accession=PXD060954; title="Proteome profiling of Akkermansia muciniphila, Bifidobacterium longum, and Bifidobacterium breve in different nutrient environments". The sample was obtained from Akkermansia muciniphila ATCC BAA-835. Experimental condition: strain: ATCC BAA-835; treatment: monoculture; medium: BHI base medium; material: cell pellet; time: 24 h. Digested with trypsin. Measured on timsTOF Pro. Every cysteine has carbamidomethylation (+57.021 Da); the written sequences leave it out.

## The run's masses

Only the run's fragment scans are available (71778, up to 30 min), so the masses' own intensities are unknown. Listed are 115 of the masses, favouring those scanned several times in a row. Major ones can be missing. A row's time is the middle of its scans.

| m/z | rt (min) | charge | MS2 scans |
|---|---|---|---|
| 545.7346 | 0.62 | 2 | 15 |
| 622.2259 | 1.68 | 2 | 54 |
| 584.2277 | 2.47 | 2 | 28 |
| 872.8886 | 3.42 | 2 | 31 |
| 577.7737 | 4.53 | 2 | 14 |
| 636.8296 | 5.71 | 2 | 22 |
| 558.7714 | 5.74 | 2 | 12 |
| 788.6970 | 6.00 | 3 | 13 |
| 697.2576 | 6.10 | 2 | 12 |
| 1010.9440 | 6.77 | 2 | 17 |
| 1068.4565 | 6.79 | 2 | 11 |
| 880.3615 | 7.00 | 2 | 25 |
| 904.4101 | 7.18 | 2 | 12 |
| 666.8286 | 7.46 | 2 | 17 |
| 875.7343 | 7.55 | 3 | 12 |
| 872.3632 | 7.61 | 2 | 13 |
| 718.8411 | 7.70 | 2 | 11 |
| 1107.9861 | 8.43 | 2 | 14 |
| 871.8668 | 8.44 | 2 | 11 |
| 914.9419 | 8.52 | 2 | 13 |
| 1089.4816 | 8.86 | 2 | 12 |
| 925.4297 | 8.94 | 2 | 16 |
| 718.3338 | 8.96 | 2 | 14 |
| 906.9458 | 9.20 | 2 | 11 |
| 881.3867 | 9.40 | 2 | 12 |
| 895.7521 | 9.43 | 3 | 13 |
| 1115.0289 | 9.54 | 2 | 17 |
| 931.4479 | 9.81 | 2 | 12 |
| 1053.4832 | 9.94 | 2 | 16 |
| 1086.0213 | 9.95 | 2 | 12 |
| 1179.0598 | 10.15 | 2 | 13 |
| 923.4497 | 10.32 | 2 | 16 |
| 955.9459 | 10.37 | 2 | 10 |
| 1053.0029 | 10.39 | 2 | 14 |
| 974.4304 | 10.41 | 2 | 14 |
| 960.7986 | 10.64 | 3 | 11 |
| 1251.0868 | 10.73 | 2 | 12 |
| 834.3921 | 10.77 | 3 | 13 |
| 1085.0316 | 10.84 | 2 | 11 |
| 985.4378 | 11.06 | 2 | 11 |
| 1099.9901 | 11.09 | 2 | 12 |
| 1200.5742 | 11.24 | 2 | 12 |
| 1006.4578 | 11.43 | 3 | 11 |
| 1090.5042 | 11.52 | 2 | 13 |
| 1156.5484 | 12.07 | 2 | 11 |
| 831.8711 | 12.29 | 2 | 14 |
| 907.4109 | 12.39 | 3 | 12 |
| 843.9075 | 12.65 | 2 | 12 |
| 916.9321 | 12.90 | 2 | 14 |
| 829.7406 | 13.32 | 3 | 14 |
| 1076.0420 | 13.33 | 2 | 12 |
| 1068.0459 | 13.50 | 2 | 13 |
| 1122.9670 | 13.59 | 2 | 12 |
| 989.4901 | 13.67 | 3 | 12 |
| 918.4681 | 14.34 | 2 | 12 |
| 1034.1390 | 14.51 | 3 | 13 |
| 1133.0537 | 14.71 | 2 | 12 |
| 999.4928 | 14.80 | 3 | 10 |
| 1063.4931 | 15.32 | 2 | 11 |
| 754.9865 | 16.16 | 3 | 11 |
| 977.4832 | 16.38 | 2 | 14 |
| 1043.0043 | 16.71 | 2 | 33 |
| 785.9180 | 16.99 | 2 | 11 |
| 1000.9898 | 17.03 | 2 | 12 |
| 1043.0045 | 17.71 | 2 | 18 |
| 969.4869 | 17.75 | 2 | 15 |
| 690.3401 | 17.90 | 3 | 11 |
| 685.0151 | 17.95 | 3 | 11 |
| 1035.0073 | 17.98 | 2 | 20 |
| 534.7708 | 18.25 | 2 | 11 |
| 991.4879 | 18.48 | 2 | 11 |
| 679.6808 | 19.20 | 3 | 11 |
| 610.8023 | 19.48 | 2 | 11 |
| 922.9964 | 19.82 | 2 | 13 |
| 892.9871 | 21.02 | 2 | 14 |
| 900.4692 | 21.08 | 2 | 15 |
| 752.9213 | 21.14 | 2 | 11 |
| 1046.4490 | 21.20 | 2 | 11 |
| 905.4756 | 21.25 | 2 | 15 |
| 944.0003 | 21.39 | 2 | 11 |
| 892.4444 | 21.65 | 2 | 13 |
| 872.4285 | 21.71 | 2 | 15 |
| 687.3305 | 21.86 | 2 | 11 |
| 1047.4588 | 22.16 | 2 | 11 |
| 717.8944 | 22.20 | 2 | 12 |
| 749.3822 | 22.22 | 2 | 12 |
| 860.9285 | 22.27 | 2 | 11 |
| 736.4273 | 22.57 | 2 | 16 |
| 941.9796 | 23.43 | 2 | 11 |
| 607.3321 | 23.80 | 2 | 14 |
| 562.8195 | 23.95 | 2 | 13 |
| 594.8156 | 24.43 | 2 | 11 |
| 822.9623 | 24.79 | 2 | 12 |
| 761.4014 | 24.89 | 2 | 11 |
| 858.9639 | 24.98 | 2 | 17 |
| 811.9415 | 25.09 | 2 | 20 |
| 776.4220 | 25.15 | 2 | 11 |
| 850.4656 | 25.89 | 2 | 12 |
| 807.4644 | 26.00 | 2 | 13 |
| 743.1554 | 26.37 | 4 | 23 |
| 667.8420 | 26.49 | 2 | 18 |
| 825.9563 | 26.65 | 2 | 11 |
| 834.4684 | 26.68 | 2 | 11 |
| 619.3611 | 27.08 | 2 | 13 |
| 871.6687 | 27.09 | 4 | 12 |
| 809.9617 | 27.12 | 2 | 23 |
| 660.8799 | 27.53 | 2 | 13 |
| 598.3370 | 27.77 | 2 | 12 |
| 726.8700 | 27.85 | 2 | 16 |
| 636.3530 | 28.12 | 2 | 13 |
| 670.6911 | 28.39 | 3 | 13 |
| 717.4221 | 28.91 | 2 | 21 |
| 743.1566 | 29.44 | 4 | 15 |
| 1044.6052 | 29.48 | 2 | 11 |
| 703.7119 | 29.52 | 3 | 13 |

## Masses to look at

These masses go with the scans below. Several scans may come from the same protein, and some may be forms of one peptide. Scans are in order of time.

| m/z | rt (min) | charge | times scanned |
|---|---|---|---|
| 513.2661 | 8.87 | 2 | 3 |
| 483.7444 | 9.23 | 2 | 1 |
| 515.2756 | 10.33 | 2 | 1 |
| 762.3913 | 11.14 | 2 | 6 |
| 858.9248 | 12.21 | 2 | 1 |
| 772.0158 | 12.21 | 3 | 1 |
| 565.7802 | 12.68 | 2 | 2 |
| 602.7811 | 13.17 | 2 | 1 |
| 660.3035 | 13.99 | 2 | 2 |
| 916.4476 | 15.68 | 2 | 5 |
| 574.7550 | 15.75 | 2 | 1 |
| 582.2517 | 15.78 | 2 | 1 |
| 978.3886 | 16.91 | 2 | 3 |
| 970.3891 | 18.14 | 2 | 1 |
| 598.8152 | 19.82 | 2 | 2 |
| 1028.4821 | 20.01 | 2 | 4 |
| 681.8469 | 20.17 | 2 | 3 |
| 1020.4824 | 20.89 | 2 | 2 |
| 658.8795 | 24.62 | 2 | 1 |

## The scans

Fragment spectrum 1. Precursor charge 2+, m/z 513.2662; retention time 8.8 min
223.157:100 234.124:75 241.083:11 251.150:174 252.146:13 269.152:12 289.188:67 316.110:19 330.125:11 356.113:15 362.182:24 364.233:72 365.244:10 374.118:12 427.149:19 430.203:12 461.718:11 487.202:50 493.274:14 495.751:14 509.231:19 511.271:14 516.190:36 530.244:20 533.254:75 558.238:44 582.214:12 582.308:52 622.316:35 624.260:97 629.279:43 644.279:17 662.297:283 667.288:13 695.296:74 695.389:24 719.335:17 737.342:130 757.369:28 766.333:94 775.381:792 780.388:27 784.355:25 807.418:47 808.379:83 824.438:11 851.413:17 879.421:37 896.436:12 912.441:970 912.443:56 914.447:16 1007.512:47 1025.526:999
Explained peaks:
289.188 → y3 +AAK
533.254 → y5 +ED
662.297 → y6 +E
775.381 → y7 +L
912.443 → y8 +H
251.150 → b2 +IH
364.233 → b3 +L
493.274 → b4 +E
622.316 → b5 +E
737.342 → b6 +D
808.379 → b7 +A
879.421 → b8 +A
644.279 → y6-18
757.369 → y7-18
719.335 → b6-18
223.157 → a2
780.388 → a7
1025.526 → p
316.110 → int EDA
374.118 → int EED
487.202 → int LEED
509.231 → int HLEE
Candidate: IHLEEDAAK
Confidence: 0.99
Protein: Aspartyl/glutamyl-tRNA(Asn/Gln) amidotransferase subunit B (gatB, B2UMA7)

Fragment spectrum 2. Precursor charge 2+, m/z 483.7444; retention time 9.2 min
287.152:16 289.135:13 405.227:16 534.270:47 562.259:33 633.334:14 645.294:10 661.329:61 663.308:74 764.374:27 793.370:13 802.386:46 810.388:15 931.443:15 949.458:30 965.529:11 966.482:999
Explained peaks:
405.227 → y3 +VMR
534.270 → y4 +E
663.308 → y5 +E
562.259 → b4
661.329 → b5 +V
289.135 → y2-17
802.386 → y6-17
287.152 → b2-17
633.334 → a5
966.482 → p
Candidate: FREEVMR
Confidence: 0.99
Protein: Carboxynorspermidine/carboxyspermidine decarboxylase (Amuc_1657, B2UM32)

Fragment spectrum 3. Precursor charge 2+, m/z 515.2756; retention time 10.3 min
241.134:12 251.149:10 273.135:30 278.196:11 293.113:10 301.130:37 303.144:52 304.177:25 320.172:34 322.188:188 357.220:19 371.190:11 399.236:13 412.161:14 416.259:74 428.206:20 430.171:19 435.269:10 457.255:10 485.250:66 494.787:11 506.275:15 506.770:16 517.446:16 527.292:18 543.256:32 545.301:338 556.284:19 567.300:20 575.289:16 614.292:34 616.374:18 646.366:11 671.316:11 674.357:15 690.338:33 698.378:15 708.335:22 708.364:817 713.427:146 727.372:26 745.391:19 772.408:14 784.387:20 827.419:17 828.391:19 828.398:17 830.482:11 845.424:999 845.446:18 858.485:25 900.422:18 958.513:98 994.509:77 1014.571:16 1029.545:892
Explained peaks:
416.259 → y3 +IQR
545.301 → y4 +E
708.364 → y5 +Y
845.424 → y6 +H
958.513 → y7 +L
322.188 → b3 +ALH
485.250 → b4 +Y
614.292 → b5 +E
727.372 → b6 +I
399.236 → y3-17
527.292 → y4-18
827.419 → y6-18
828.398 → y6-17
304.177 → b3-18
457.255 → a4
506.275 → p-18^2+
506.770 → p-17^2+
1029.545 → p
251.149 → int LH
273.135 → int HY-28
293.113 → int YE
301.130 → int HY
371.190 → int EIQ
412.161 → int HYE-18
430.171 → int HYE
543.256 → int LHYE
Candidate: ALHYEIQR
Confidence: 0.99
Protein: Aspartyl/glutamyl-tRNA(Asn/Gln) amidotransferase subunit B (gatB, B2UMA7)

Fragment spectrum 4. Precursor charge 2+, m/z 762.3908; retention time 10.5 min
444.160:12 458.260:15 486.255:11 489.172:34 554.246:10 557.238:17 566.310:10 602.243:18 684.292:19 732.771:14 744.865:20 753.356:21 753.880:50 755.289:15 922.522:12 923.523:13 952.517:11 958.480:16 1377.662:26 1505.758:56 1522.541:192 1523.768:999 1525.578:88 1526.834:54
Explained peaks:
566.310 → y5
922.522 → y8 +SLR
489.172 → b4
958.480 → b8
1377.662 → b12
753.880 → p-17^2+
1523.768 → p
923.523 → y8 iso1
Candidate: CDVNISLRPHGQK
Confidence: 0.90
Protein: Aspartyl/glutamyl-tRNA(Asn/Gln) amidotransferase subunit B (gatB, B2UMA7)

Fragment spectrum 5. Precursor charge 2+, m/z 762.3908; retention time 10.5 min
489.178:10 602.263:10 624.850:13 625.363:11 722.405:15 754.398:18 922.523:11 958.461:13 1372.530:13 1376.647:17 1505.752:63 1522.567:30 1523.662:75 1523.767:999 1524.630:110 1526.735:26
The same precursor as scan 4 and at about the same time. Recurring here: that scan's b4, b8 and y8.
Explained peaks:
722.405 → y6
922.523 → y8 +SL
624.850 → y11^2+ +VNI
489.178 → b4
602.263 → b5 +I
958.461 → b8 +SLR
1523.767 → p
Candidate: CDVNISLRPHGQK
Confidence: 0.90
Protein: Aspartyl/glutamyl-tRNA(Asn/Gln) amidotransferase subunit B (gatB, B2UMA7)

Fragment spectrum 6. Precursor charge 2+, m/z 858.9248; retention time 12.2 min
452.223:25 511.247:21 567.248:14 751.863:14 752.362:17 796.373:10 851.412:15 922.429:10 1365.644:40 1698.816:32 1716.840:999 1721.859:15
Explained peaks:
452.223 → y3 +YNR
567.248 → y4 +D
1365.644 → y11
751.863 → y12^2+ +H
1716.840 → p
752.362 → y12^2+ iso1
Candidate: ITHHANYSLIDYNR
Confidence: 0.90
Protein: Aspartyl/glutamyl-tRNA(Asn/Gln) amidotransferase subunit B (gatB, B2UMA7)

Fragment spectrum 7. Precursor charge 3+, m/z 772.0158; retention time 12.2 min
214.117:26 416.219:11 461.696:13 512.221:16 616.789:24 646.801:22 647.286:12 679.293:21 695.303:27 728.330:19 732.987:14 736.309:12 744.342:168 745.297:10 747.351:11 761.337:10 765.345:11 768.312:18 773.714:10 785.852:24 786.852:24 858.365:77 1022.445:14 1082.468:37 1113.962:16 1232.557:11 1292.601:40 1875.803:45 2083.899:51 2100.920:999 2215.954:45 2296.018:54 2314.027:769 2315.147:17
Explained peaks:
416.219 → y4
647.286 → y6 +CA
744.342 → y7 +P
1022.445 → y9 +YD
1232.557 → y11 +PI
616.789 → y11^2+
1875.803 → y17
2100.920 → y19 +PQ
214.117 → b2 +VN
1082.468 → b10
1292.601 → b12 +PI
646.801 → b12^2+
728.330 → b13^2+ +Y
785.852 → b14^2+ +D
2083.899 → y19-17
2314.027 → p
Candidate: VNPQCSTGHTPIYDPCAPGSR
Confidence: 0.90
Protein: Carboxynorspermidine/carboxyspermidine decarboxylase (Amuc_1657, B2UM32)

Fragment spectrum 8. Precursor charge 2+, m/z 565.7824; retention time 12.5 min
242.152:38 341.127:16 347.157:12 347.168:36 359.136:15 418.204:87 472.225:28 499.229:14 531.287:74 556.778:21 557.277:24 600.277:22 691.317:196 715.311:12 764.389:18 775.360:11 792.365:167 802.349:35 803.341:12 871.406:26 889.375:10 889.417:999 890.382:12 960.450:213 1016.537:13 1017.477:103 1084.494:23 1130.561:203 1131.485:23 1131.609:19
Explained peaks:
347.168 → y3 +GDR
418.204 → y4 +A
531.287 → y5 +L
691.317 → y6 +C
792.365 → y7 +T
889.417 → y8 +P
960.450 → y9 +A
1017.477 → y10 +G
242.152 → b3 +LGA
600.277 → b6 +PTC
871.406 → y8-18
556.778 → p-18^2+
1130.561 → p
341.127 → int PTC-18
359.136 → int PTC
557.277 → p-18^2+ iso1
Candidate: LGAPTCLAGDR
Confidence: 0.99
Protein: Carboxynorspermidine/carboxyspermidine decarboxylase (Amuc_1657, B2UM32)

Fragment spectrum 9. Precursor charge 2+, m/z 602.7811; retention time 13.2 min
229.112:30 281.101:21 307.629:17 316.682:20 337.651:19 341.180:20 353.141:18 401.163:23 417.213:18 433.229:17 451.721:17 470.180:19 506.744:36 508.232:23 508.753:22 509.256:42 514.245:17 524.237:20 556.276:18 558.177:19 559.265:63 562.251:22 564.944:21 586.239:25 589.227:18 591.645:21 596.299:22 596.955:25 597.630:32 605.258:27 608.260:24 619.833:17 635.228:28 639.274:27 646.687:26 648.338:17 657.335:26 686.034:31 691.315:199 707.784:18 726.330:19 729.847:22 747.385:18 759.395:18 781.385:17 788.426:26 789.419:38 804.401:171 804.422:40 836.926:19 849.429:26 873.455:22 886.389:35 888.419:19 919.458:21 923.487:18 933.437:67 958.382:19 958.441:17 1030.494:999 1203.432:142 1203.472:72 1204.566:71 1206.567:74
Explained peaks:
691.315 → y5
804.401 → y6 +I
933.437 → y7 +E
1030.494 → y8 +P
559.265 → y9^2+ +S
401.163 → b4
514.245 → b5 +I
337.651 → y5-17^2+
506.744 → y8-18^2+
Candidate: SSPEISQWDR
Confidence: 0.99
Protein: Aspartyl/glutamyl-tRNA(Asn/Gln) amidotransferase subunit B (gatB, B2UMA7)

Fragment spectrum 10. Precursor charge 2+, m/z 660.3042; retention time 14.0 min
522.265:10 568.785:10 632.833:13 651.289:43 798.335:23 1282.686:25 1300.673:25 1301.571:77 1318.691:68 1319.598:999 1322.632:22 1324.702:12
Explained peaks:
522.265 → y4
798.335 → b6
651.289 → p-18^2+
1319.598 → p
Candidate: RFSYEDFEAR
Confidence: 0.60
Protein: Carboxynorspermidine/carboxyspermidine decarboxylase (Amuc_1657, B2UM32), if the peptide is right

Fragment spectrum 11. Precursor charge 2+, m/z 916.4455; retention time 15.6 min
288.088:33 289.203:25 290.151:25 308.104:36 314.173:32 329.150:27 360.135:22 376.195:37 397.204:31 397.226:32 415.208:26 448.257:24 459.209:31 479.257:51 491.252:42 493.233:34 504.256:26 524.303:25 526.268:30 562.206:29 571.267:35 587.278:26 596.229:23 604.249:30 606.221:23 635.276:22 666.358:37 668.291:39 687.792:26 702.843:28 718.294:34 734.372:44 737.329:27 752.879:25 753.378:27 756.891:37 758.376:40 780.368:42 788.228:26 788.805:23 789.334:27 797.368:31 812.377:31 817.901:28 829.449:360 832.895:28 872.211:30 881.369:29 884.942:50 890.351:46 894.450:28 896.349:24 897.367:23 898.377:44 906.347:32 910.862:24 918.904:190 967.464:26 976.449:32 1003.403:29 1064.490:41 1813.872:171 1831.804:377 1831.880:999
Explained peaks:
491.252 → y4
829.449 → y7 +PQI
329.150 → b3 +QAE
571.267 → b5 +EL
890.351 → b8 +DM(ox)G
668.291 → b6-18
1831.880 → p
Candidate: QAEELDM(ox)GIPQIQSTR
Confidence: 0.90
Protein: Aspartyl/glutamyl-tRNA(Asn/Gln) amidotransferase subunit B (gatB, B2UMA7)

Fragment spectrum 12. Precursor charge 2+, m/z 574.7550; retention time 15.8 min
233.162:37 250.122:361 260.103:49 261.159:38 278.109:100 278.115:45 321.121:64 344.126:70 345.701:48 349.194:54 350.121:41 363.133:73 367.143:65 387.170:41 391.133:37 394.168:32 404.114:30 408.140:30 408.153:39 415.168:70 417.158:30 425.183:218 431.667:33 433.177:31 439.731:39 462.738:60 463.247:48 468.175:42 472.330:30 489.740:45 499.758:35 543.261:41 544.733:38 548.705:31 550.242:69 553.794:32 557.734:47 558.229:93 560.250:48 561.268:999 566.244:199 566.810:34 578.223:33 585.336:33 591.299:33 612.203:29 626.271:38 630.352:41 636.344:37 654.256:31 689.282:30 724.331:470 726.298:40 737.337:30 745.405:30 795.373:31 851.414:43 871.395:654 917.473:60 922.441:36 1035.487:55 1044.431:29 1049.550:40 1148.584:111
Explained peaks:
349.194 → y3 +MAK
561.268 → y5 +PD
724.331 → y6 +Y
871.395 → y7 +F
278.115 → b2 +NY
425.183 → b3 +F
543.261 → y5-18
260.103 → b2-18
408.153 → b3-17
250.122 → a2
566.244 → p-17^2+
344.126 → int PDM
415.168 → int PDMA
Candidate: NYFYPDMAK
Confidence: 0.99
Protein: Aspartyl/glutamyl-tRNA(Asn/Gln) amidotransferase subunit B (gatB, B2UMA7)

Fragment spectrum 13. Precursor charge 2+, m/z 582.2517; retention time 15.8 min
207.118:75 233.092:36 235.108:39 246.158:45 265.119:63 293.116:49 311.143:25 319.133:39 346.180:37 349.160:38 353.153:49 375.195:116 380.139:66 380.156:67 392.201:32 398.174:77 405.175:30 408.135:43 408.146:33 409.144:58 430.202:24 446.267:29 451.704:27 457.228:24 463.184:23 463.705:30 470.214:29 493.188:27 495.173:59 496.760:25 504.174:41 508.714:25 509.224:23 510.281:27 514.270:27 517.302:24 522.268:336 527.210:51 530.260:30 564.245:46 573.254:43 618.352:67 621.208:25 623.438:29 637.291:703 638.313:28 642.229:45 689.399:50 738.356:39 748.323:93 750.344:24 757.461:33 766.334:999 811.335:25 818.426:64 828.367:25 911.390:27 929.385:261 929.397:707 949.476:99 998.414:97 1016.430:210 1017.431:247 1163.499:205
Explained peaks:
246.158 → y2 +AR
375.195 → y3 +E
522.268 → y4 +F
637.291 → y5 +D
766.334 → y6 +E
929.397 → y7 +Y
1016.430 → y8 +S
508.714 → y8^2+
235.108 → b2 +FS
398.174 → b3 +Y
527.210 → b4 +E
642.229 → b5 +D
748.323 → y6-18
911.390 → y7-18
998.414 → y8-18
380.156 → b3-18
573.254 → p-18^2+
1163.499 → p
463.184 → int DFEA
495.173 → int SYED
1017.431 → y8 iso1
Candidate: FSYEDFEAR
Confidence: 0.99
Protein: Carboxynorspermidine/carboxyspermidine decarboxylase (Amuc_1657, B2UM32)

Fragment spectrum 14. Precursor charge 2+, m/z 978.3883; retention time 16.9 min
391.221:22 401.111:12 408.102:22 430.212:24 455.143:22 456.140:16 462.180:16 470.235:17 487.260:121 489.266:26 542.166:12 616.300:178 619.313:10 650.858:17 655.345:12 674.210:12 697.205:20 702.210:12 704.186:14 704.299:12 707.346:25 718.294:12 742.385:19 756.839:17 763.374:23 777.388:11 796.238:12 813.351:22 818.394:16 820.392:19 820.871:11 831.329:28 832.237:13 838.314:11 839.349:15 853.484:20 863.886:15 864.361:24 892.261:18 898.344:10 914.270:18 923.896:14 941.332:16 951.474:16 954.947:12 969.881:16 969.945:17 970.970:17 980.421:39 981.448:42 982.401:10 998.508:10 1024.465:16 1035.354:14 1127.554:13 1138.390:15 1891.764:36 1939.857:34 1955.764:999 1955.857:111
Explained peaks:
487.260 → y4
616.300 → y5 +E
763.374 → y6 +F
820.392 → y7 +G
1024.465 → y9 +GF
831.329 → y14^2+
455.143 → b3 +M(ox)FC
542.166 → b4 +S
702.210 → b5 +C
470.235 → y4-17
914.270 → b7-18
674.210 → a5
969.881 → p-17^2+
1955.764 → p
408.102 → int CSC
Candidate: M(ox)FCSCETGFGFEPNTR
Confidence: 0.99
Protein: Aspartyl/glutamyl-tRNA(Asn/Gln) amidotransferase subunit B (gatB, B2UMA7)

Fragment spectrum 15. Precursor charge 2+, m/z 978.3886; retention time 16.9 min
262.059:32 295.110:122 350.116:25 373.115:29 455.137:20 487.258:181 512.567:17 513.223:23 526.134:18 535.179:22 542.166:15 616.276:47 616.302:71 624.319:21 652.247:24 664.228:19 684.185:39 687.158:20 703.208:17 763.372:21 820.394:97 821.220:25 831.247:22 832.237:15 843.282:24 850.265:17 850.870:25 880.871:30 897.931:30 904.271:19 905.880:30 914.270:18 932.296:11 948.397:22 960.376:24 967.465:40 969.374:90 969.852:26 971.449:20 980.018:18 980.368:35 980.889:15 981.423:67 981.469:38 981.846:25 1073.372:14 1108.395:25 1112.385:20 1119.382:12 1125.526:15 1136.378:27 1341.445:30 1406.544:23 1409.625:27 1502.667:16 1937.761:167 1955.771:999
Same precursor as scan 14 and at about the same time. Recurring here: that scan's b3, b4, y4, y5, y6 and y7.
Explained peaks:
487.258 → y4
616.302 → y5 +E
763.372 → y6 +F
820.394 → y7 +G
967.465 → y8 +F
1125.526 → y10 +TG
295.110 → b2 +M(ox)F
455.137 → b3 +C
542.166 → b4 +S
831.247 → b6 +CE
932.296 → b7 +T
1136.378 → b9 +GF
684.185 → b5-18
914.270 → b7-18
969.374 → p-18^2+
1955.771 → p
Candidate: M(ox)FCSCETGFGFEPNTR
Confidence: 0.99
Protein: Aspartyl/glutamyl-tRNA(Asn/Gln) amidotransferase subunit B (gatB, B2UMA7)

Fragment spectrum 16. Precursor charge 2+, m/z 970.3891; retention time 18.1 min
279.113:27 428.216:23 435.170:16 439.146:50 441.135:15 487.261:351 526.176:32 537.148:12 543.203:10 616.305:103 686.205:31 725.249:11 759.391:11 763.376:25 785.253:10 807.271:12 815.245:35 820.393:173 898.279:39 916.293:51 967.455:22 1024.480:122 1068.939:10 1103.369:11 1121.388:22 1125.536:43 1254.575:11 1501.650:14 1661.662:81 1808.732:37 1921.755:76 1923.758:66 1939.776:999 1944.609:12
Relative to scan 14, the neutral mass is about 16.00 Da lighter. Shared peaks include scan 14's y4, y5, y6, y7 and y9. Shifted by that mass: scan 14's b3 to 439.146, b4 to 526.176, b5 to 686.205.
Explained peaks:
487.261 → y4
616.305 → y5 +E
763.376 → y6 +F
820.393 → y7 +G
967.455 → y8 +F
1024.480 → y9 +G
1125.536 → y10 +T
1254.575 → y11 +E
1501.650 → y13 +SC
1661.662 → y14 +C
1808.732 → y15 +F
279.113 → b2 +MF
439.146 → b3 +C
526.176 → b4 +S
686.205 → b5 +C
815.245 → b6 +E
916.293 → b7 +T
898.279 → b7-18
1939.776 → p
Candidate: MFCSCETGFGFEPNTR
Confidence: 0.99
Protein: Aspartyl/glutamyl-tRNA(Asn/Gln) amidotransferase subunit B (gatB, B2UMA7)

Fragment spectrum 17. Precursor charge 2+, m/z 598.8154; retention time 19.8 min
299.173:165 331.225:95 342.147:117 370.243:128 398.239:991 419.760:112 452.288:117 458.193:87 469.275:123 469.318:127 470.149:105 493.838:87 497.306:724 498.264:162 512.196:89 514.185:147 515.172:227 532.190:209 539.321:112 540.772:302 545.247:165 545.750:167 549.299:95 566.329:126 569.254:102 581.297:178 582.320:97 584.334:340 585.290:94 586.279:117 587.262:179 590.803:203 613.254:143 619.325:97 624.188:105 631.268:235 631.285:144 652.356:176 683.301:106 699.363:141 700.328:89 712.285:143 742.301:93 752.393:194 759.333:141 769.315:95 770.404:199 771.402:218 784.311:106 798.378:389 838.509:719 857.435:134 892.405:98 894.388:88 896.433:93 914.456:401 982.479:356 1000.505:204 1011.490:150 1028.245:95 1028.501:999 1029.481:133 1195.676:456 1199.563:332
Explained peaks:
771.402 → y6
Candidate: SQIPELPQER
Confidence: 0.45
Protein: a variant or close relative of Aspartyl/glutamyl-tRNA(Asn/Gln) amidotransferase subunit B (gatB, B2UMA7), if the peptide is right

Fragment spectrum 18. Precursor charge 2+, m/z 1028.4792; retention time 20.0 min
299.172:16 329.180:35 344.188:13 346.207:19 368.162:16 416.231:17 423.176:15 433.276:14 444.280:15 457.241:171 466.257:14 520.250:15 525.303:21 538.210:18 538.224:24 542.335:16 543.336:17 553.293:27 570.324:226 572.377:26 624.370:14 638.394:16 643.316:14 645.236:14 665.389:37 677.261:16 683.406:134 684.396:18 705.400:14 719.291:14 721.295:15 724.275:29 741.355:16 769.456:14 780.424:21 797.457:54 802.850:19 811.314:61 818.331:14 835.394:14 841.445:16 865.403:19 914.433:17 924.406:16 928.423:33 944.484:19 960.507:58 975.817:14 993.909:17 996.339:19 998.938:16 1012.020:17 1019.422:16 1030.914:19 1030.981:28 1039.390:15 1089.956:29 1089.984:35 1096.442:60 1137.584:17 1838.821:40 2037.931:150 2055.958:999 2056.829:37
Explained peaks:
538.224 → y4
724.275 → y6 +DA
811.314 → y7 +S
924.406 → y8 +I
1096.442 → y10 +GD
928.423 → y16^2+
329.180 → b3 +SLQ
457.241 → b4 +Q
570.324 → b5 +I
683.406 → b6 +L
797.457 → b7 +N
960.507 → b8 +Y
1838.821 → y16-17
553.293 → b5-17
665.389 → b6-18
780.424 → b7-17
769.456 → a7
2055.958 → p
Candidate: SLQQILNYGDISDADM(ox)EK
Confidence: 0.99
Protein: Aspartyl/glutamyl-tRNA(Asn/Gln) amidotransferase subunit B (gatB, B2UMA7)

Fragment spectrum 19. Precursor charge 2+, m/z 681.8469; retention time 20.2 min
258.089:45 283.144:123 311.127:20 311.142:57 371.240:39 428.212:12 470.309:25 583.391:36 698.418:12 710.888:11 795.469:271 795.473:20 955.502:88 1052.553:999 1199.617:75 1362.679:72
Explained peaks:
371.240 → y3 +PVR
470.309 → y4 +V
583.391 → y5 +L
698.418 → y6 +D
795.473 → y7 +P
955.502 → y8 +C
1052.553 → y9 +P
1199.617 → y10 +F
311.142 → b2 +YF
283.144 → a2
1362.679 → p
258.089 → int PC
Candidate: YFPCPDLVPVR
Confidence: 0.99
Protein: Aspartyl/glutamyl-tRNA(Asn/Gln) amidotransferase subunit B (gatB, B2UMA7)

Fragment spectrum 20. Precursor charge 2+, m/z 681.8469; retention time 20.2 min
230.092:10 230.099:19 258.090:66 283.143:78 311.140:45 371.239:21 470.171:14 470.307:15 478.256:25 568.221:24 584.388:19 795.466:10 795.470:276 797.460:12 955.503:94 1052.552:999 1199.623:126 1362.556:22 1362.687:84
The same precursor as scan 19 and at about the same time. Shared peaks include scan 19's b2, y3, y4, y7, y8, y9 and y10.
Explained peaks:
371.239 → y3 +PVR
470.307 → y4 +V
795.470 → y7 +PDL
955.503 → y8 +C
478.256 → y8^2+
1052.552 → y9 +P
1199.623 → y10 +F
311.140 → b2 +YF
568.221 → b4 +PC
283.143 → a2
1362.687 → p
258.090 → int PC
470.171 → int PCPD
Candidate: YFPCPDLVPVR
Confidence: 0.99
Protein: Aspartyl/glutamyl-tRNA(Asn/Gln) amidotransferase subunit B (gatB, B2UMA7)

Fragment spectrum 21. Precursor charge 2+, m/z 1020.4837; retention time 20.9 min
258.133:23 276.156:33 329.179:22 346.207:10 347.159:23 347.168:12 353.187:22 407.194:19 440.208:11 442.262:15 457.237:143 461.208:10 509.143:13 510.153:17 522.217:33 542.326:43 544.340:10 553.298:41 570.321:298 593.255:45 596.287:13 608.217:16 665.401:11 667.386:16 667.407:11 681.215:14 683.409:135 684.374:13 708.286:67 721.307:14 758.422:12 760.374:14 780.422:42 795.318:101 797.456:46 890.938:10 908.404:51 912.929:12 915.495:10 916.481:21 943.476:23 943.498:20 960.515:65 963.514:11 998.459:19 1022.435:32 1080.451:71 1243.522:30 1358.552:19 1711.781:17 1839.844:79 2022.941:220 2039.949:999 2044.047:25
Against scan 18, this peptide measures about 15.99 Da lighter. The peaks in common include scan 18's b3, b4, b5, b6, b7 and b8. Moved by the same mass: scan 18's y6 to 708.286, y7 to 795.318, y8 to 908.404, y10 to 1080.451.
Explained peaks:
276.156 → y2 +EK
407.194 → y3 +M
522.217 → y4 +D
593.255 → y5 +A
708.286 → y6 +D
795.318 → y7 +S
908.404 → y8 +I
1080.451 → y10 +GD
1243.522 → y11 +Y
1711.781 → y15
1839.844 → y16 +Q
329.179 → b3 +SLQ
457.237 → b4 +Q
570.321 → b5 +I
683.409 → b6 +L
797.456 → b7 +N
960.515 → b8 +Y
440.208 → b4-17
553.298 → b5-17
665.401 → b6-18
780.422 → b7-17
943.498 → b8-17
542.326 → a5
2039.949 → p
Candidate: SLQQILNYGDISDADMEK
Confidence: 0.99
Protein: Aspartyl/glutamyl-tRNA(Asn/Gln) amidotransferase subunit B (gatB, B2UMA7)

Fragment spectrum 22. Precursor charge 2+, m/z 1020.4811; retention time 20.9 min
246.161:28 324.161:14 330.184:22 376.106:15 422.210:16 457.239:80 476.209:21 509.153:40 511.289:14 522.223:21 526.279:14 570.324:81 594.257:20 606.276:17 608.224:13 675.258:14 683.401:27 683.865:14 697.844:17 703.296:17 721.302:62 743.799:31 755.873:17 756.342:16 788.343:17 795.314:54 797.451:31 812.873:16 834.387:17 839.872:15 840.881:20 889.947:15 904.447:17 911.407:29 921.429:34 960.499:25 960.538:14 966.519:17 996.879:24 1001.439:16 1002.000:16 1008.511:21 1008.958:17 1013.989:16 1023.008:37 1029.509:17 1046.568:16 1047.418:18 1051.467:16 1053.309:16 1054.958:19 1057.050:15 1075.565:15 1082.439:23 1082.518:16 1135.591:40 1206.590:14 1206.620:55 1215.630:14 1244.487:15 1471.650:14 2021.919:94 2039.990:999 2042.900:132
The same precursor as scan 21 and at about the same time. Shared peaks include scan 21's b4, b5, b6, b7, b8, y4 and y7.
Explained peaks:
522.223 → y4
795.314 → y7 +SDA
457.239 → b4
570.324 → b5 +I
683.401 → b6 +L
797.451 → b7 +N
960.499 → b8 +Y
911.407 → y16-18^2+
Candidate: SLQQILNYGDISDADMEK
Confidence: 0.90
Protein: Aspartyl/glutamyl-tRNA(Asn/Gln) amidotransferase subunit B (gatB, B2UMA7)
Probable second peptide in the scan: DDYDVLIAPDGNILHVDR/2 at m/z 1020.50, with b4 509.153, b6 721.302, b7 834.387, y11 1206.620

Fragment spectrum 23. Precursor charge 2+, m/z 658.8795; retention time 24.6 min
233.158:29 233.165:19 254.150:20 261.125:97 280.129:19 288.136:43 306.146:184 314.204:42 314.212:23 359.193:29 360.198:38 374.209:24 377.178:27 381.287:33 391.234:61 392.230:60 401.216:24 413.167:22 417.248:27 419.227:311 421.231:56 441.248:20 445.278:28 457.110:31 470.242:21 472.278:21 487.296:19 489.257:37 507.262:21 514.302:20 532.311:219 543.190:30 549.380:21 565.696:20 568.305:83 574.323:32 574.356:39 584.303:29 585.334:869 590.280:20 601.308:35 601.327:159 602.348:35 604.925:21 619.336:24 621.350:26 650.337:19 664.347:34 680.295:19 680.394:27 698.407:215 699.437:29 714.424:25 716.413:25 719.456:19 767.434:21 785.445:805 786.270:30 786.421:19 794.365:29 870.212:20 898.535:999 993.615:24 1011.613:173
Explained peaks:
417.248 → y3 +LER
585.334 → y5 +PA
698.407 → y6 +L
785.445 → y7 +S
898.535 → y8 +I
1011.613 → y9 +I
306.146 → b3 +SAF
419.227 → b4 +I
532.311 → b5 +I
619.336 → b6 +S
568.305 → y5-17
767.434 → y7-18
993.615 → y9-18
288.136 → b3-18
401.216 → b4-18
514.302 → b5-18
601.327 → b6-18
714.424 → b7-18
391.234 → a4
314.204 → int IIS
445.278 → int AFII
Candidate: SAFIISLPALER
Confidence: 0.99
Protein: Carboxynorspermidine/carboxyspermidine decarboxylase (Amuc_1657, B2UM32)

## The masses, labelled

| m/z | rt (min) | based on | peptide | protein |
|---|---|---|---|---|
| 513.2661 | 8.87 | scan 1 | IHLEEDAAK | gatB |
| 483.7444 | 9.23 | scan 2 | FREEVMR | Carboxynorspermidine/carboxyspermidine decarboxylase (B2UM32) |
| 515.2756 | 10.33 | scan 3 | ALHYEIQR | gatB |
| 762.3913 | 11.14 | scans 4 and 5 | CDVNISLRPHGQK | gatB |
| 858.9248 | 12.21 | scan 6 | ITHHANYSLIDYNR | gatB |
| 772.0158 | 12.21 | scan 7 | VNPQCSTGHTPIYDPCAPGSR | Carboxynorspermidine/carboxyspermidine decarboxylase (B2UM32) |
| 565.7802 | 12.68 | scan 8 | LGAPTCLAGDR | Carboxynorspermidine/carboxyspermidine decarboxylase (B2UM32) |
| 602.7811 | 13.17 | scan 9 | SSPEISQWDR | gatB |
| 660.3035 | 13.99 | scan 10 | RFSYEDFEAR (uncertain) | Carboxynorspermidine/carboxyspermidine decarboxylase (B2UM32), if the peptide is right |
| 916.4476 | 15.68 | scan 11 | QAEELDM(ox)GIPQIQSTR | gatB |
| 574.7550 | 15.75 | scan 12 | NYFYPDMAK | gatB |
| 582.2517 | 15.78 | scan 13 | FSYEDFEAR | Carboxynorspermidine/carboxyspermidine decarboxylase (B2UM32) |
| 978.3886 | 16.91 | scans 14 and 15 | M(ox)FCSCETGFGFEPNTR | gatB |
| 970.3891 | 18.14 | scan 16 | MFCSCETGFGFEPNTR | gatB |
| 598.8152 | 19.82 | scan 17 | SQIPELPQER (only a guess) | a variant or close relative of gatB, if the peptide is right |
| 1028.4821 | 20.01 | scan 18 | SLQQILNYGDISDADM(ox)EK | gatB |
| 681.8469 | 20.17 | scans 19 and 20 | YFPCPDLVPVR | gatB |
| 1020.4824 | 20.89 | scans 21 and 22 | SLQQILNYGDISDADMEK | gatB |
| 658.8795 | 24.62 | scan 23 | SAFIISLPALER | Carboxynorspermidine/carboxyspermidine decarboxylase (B2UM32) |

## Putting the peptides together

- Scans 1, 3, 4, 5, 6, 9, 11, 12, 14, 15, 16, 18, 19, 20, 21 and 22: 10 peptides of Aspartyl/glutamyl-tRNA(Asn/Gln) amidotransferase subunit B (gatB, B2UMA7). These scans cover residues 24-39, 72-81, 83-91, 135-157, 183-200, 205-217, 237-260 and 283-293 of its 488 residues. Scan 17 may belong here too.
- Scans 2, 7, 8, 13 and 23: 5 peptides of Carboxynorspermidine/carboxyspermidine decarboxylase (Amuc_1657, B2UM32). These scans cover residues 2-13, 104-110, 125-145, 325-335 and 390-398 of its 400 residues. Scan 10 may belong here too.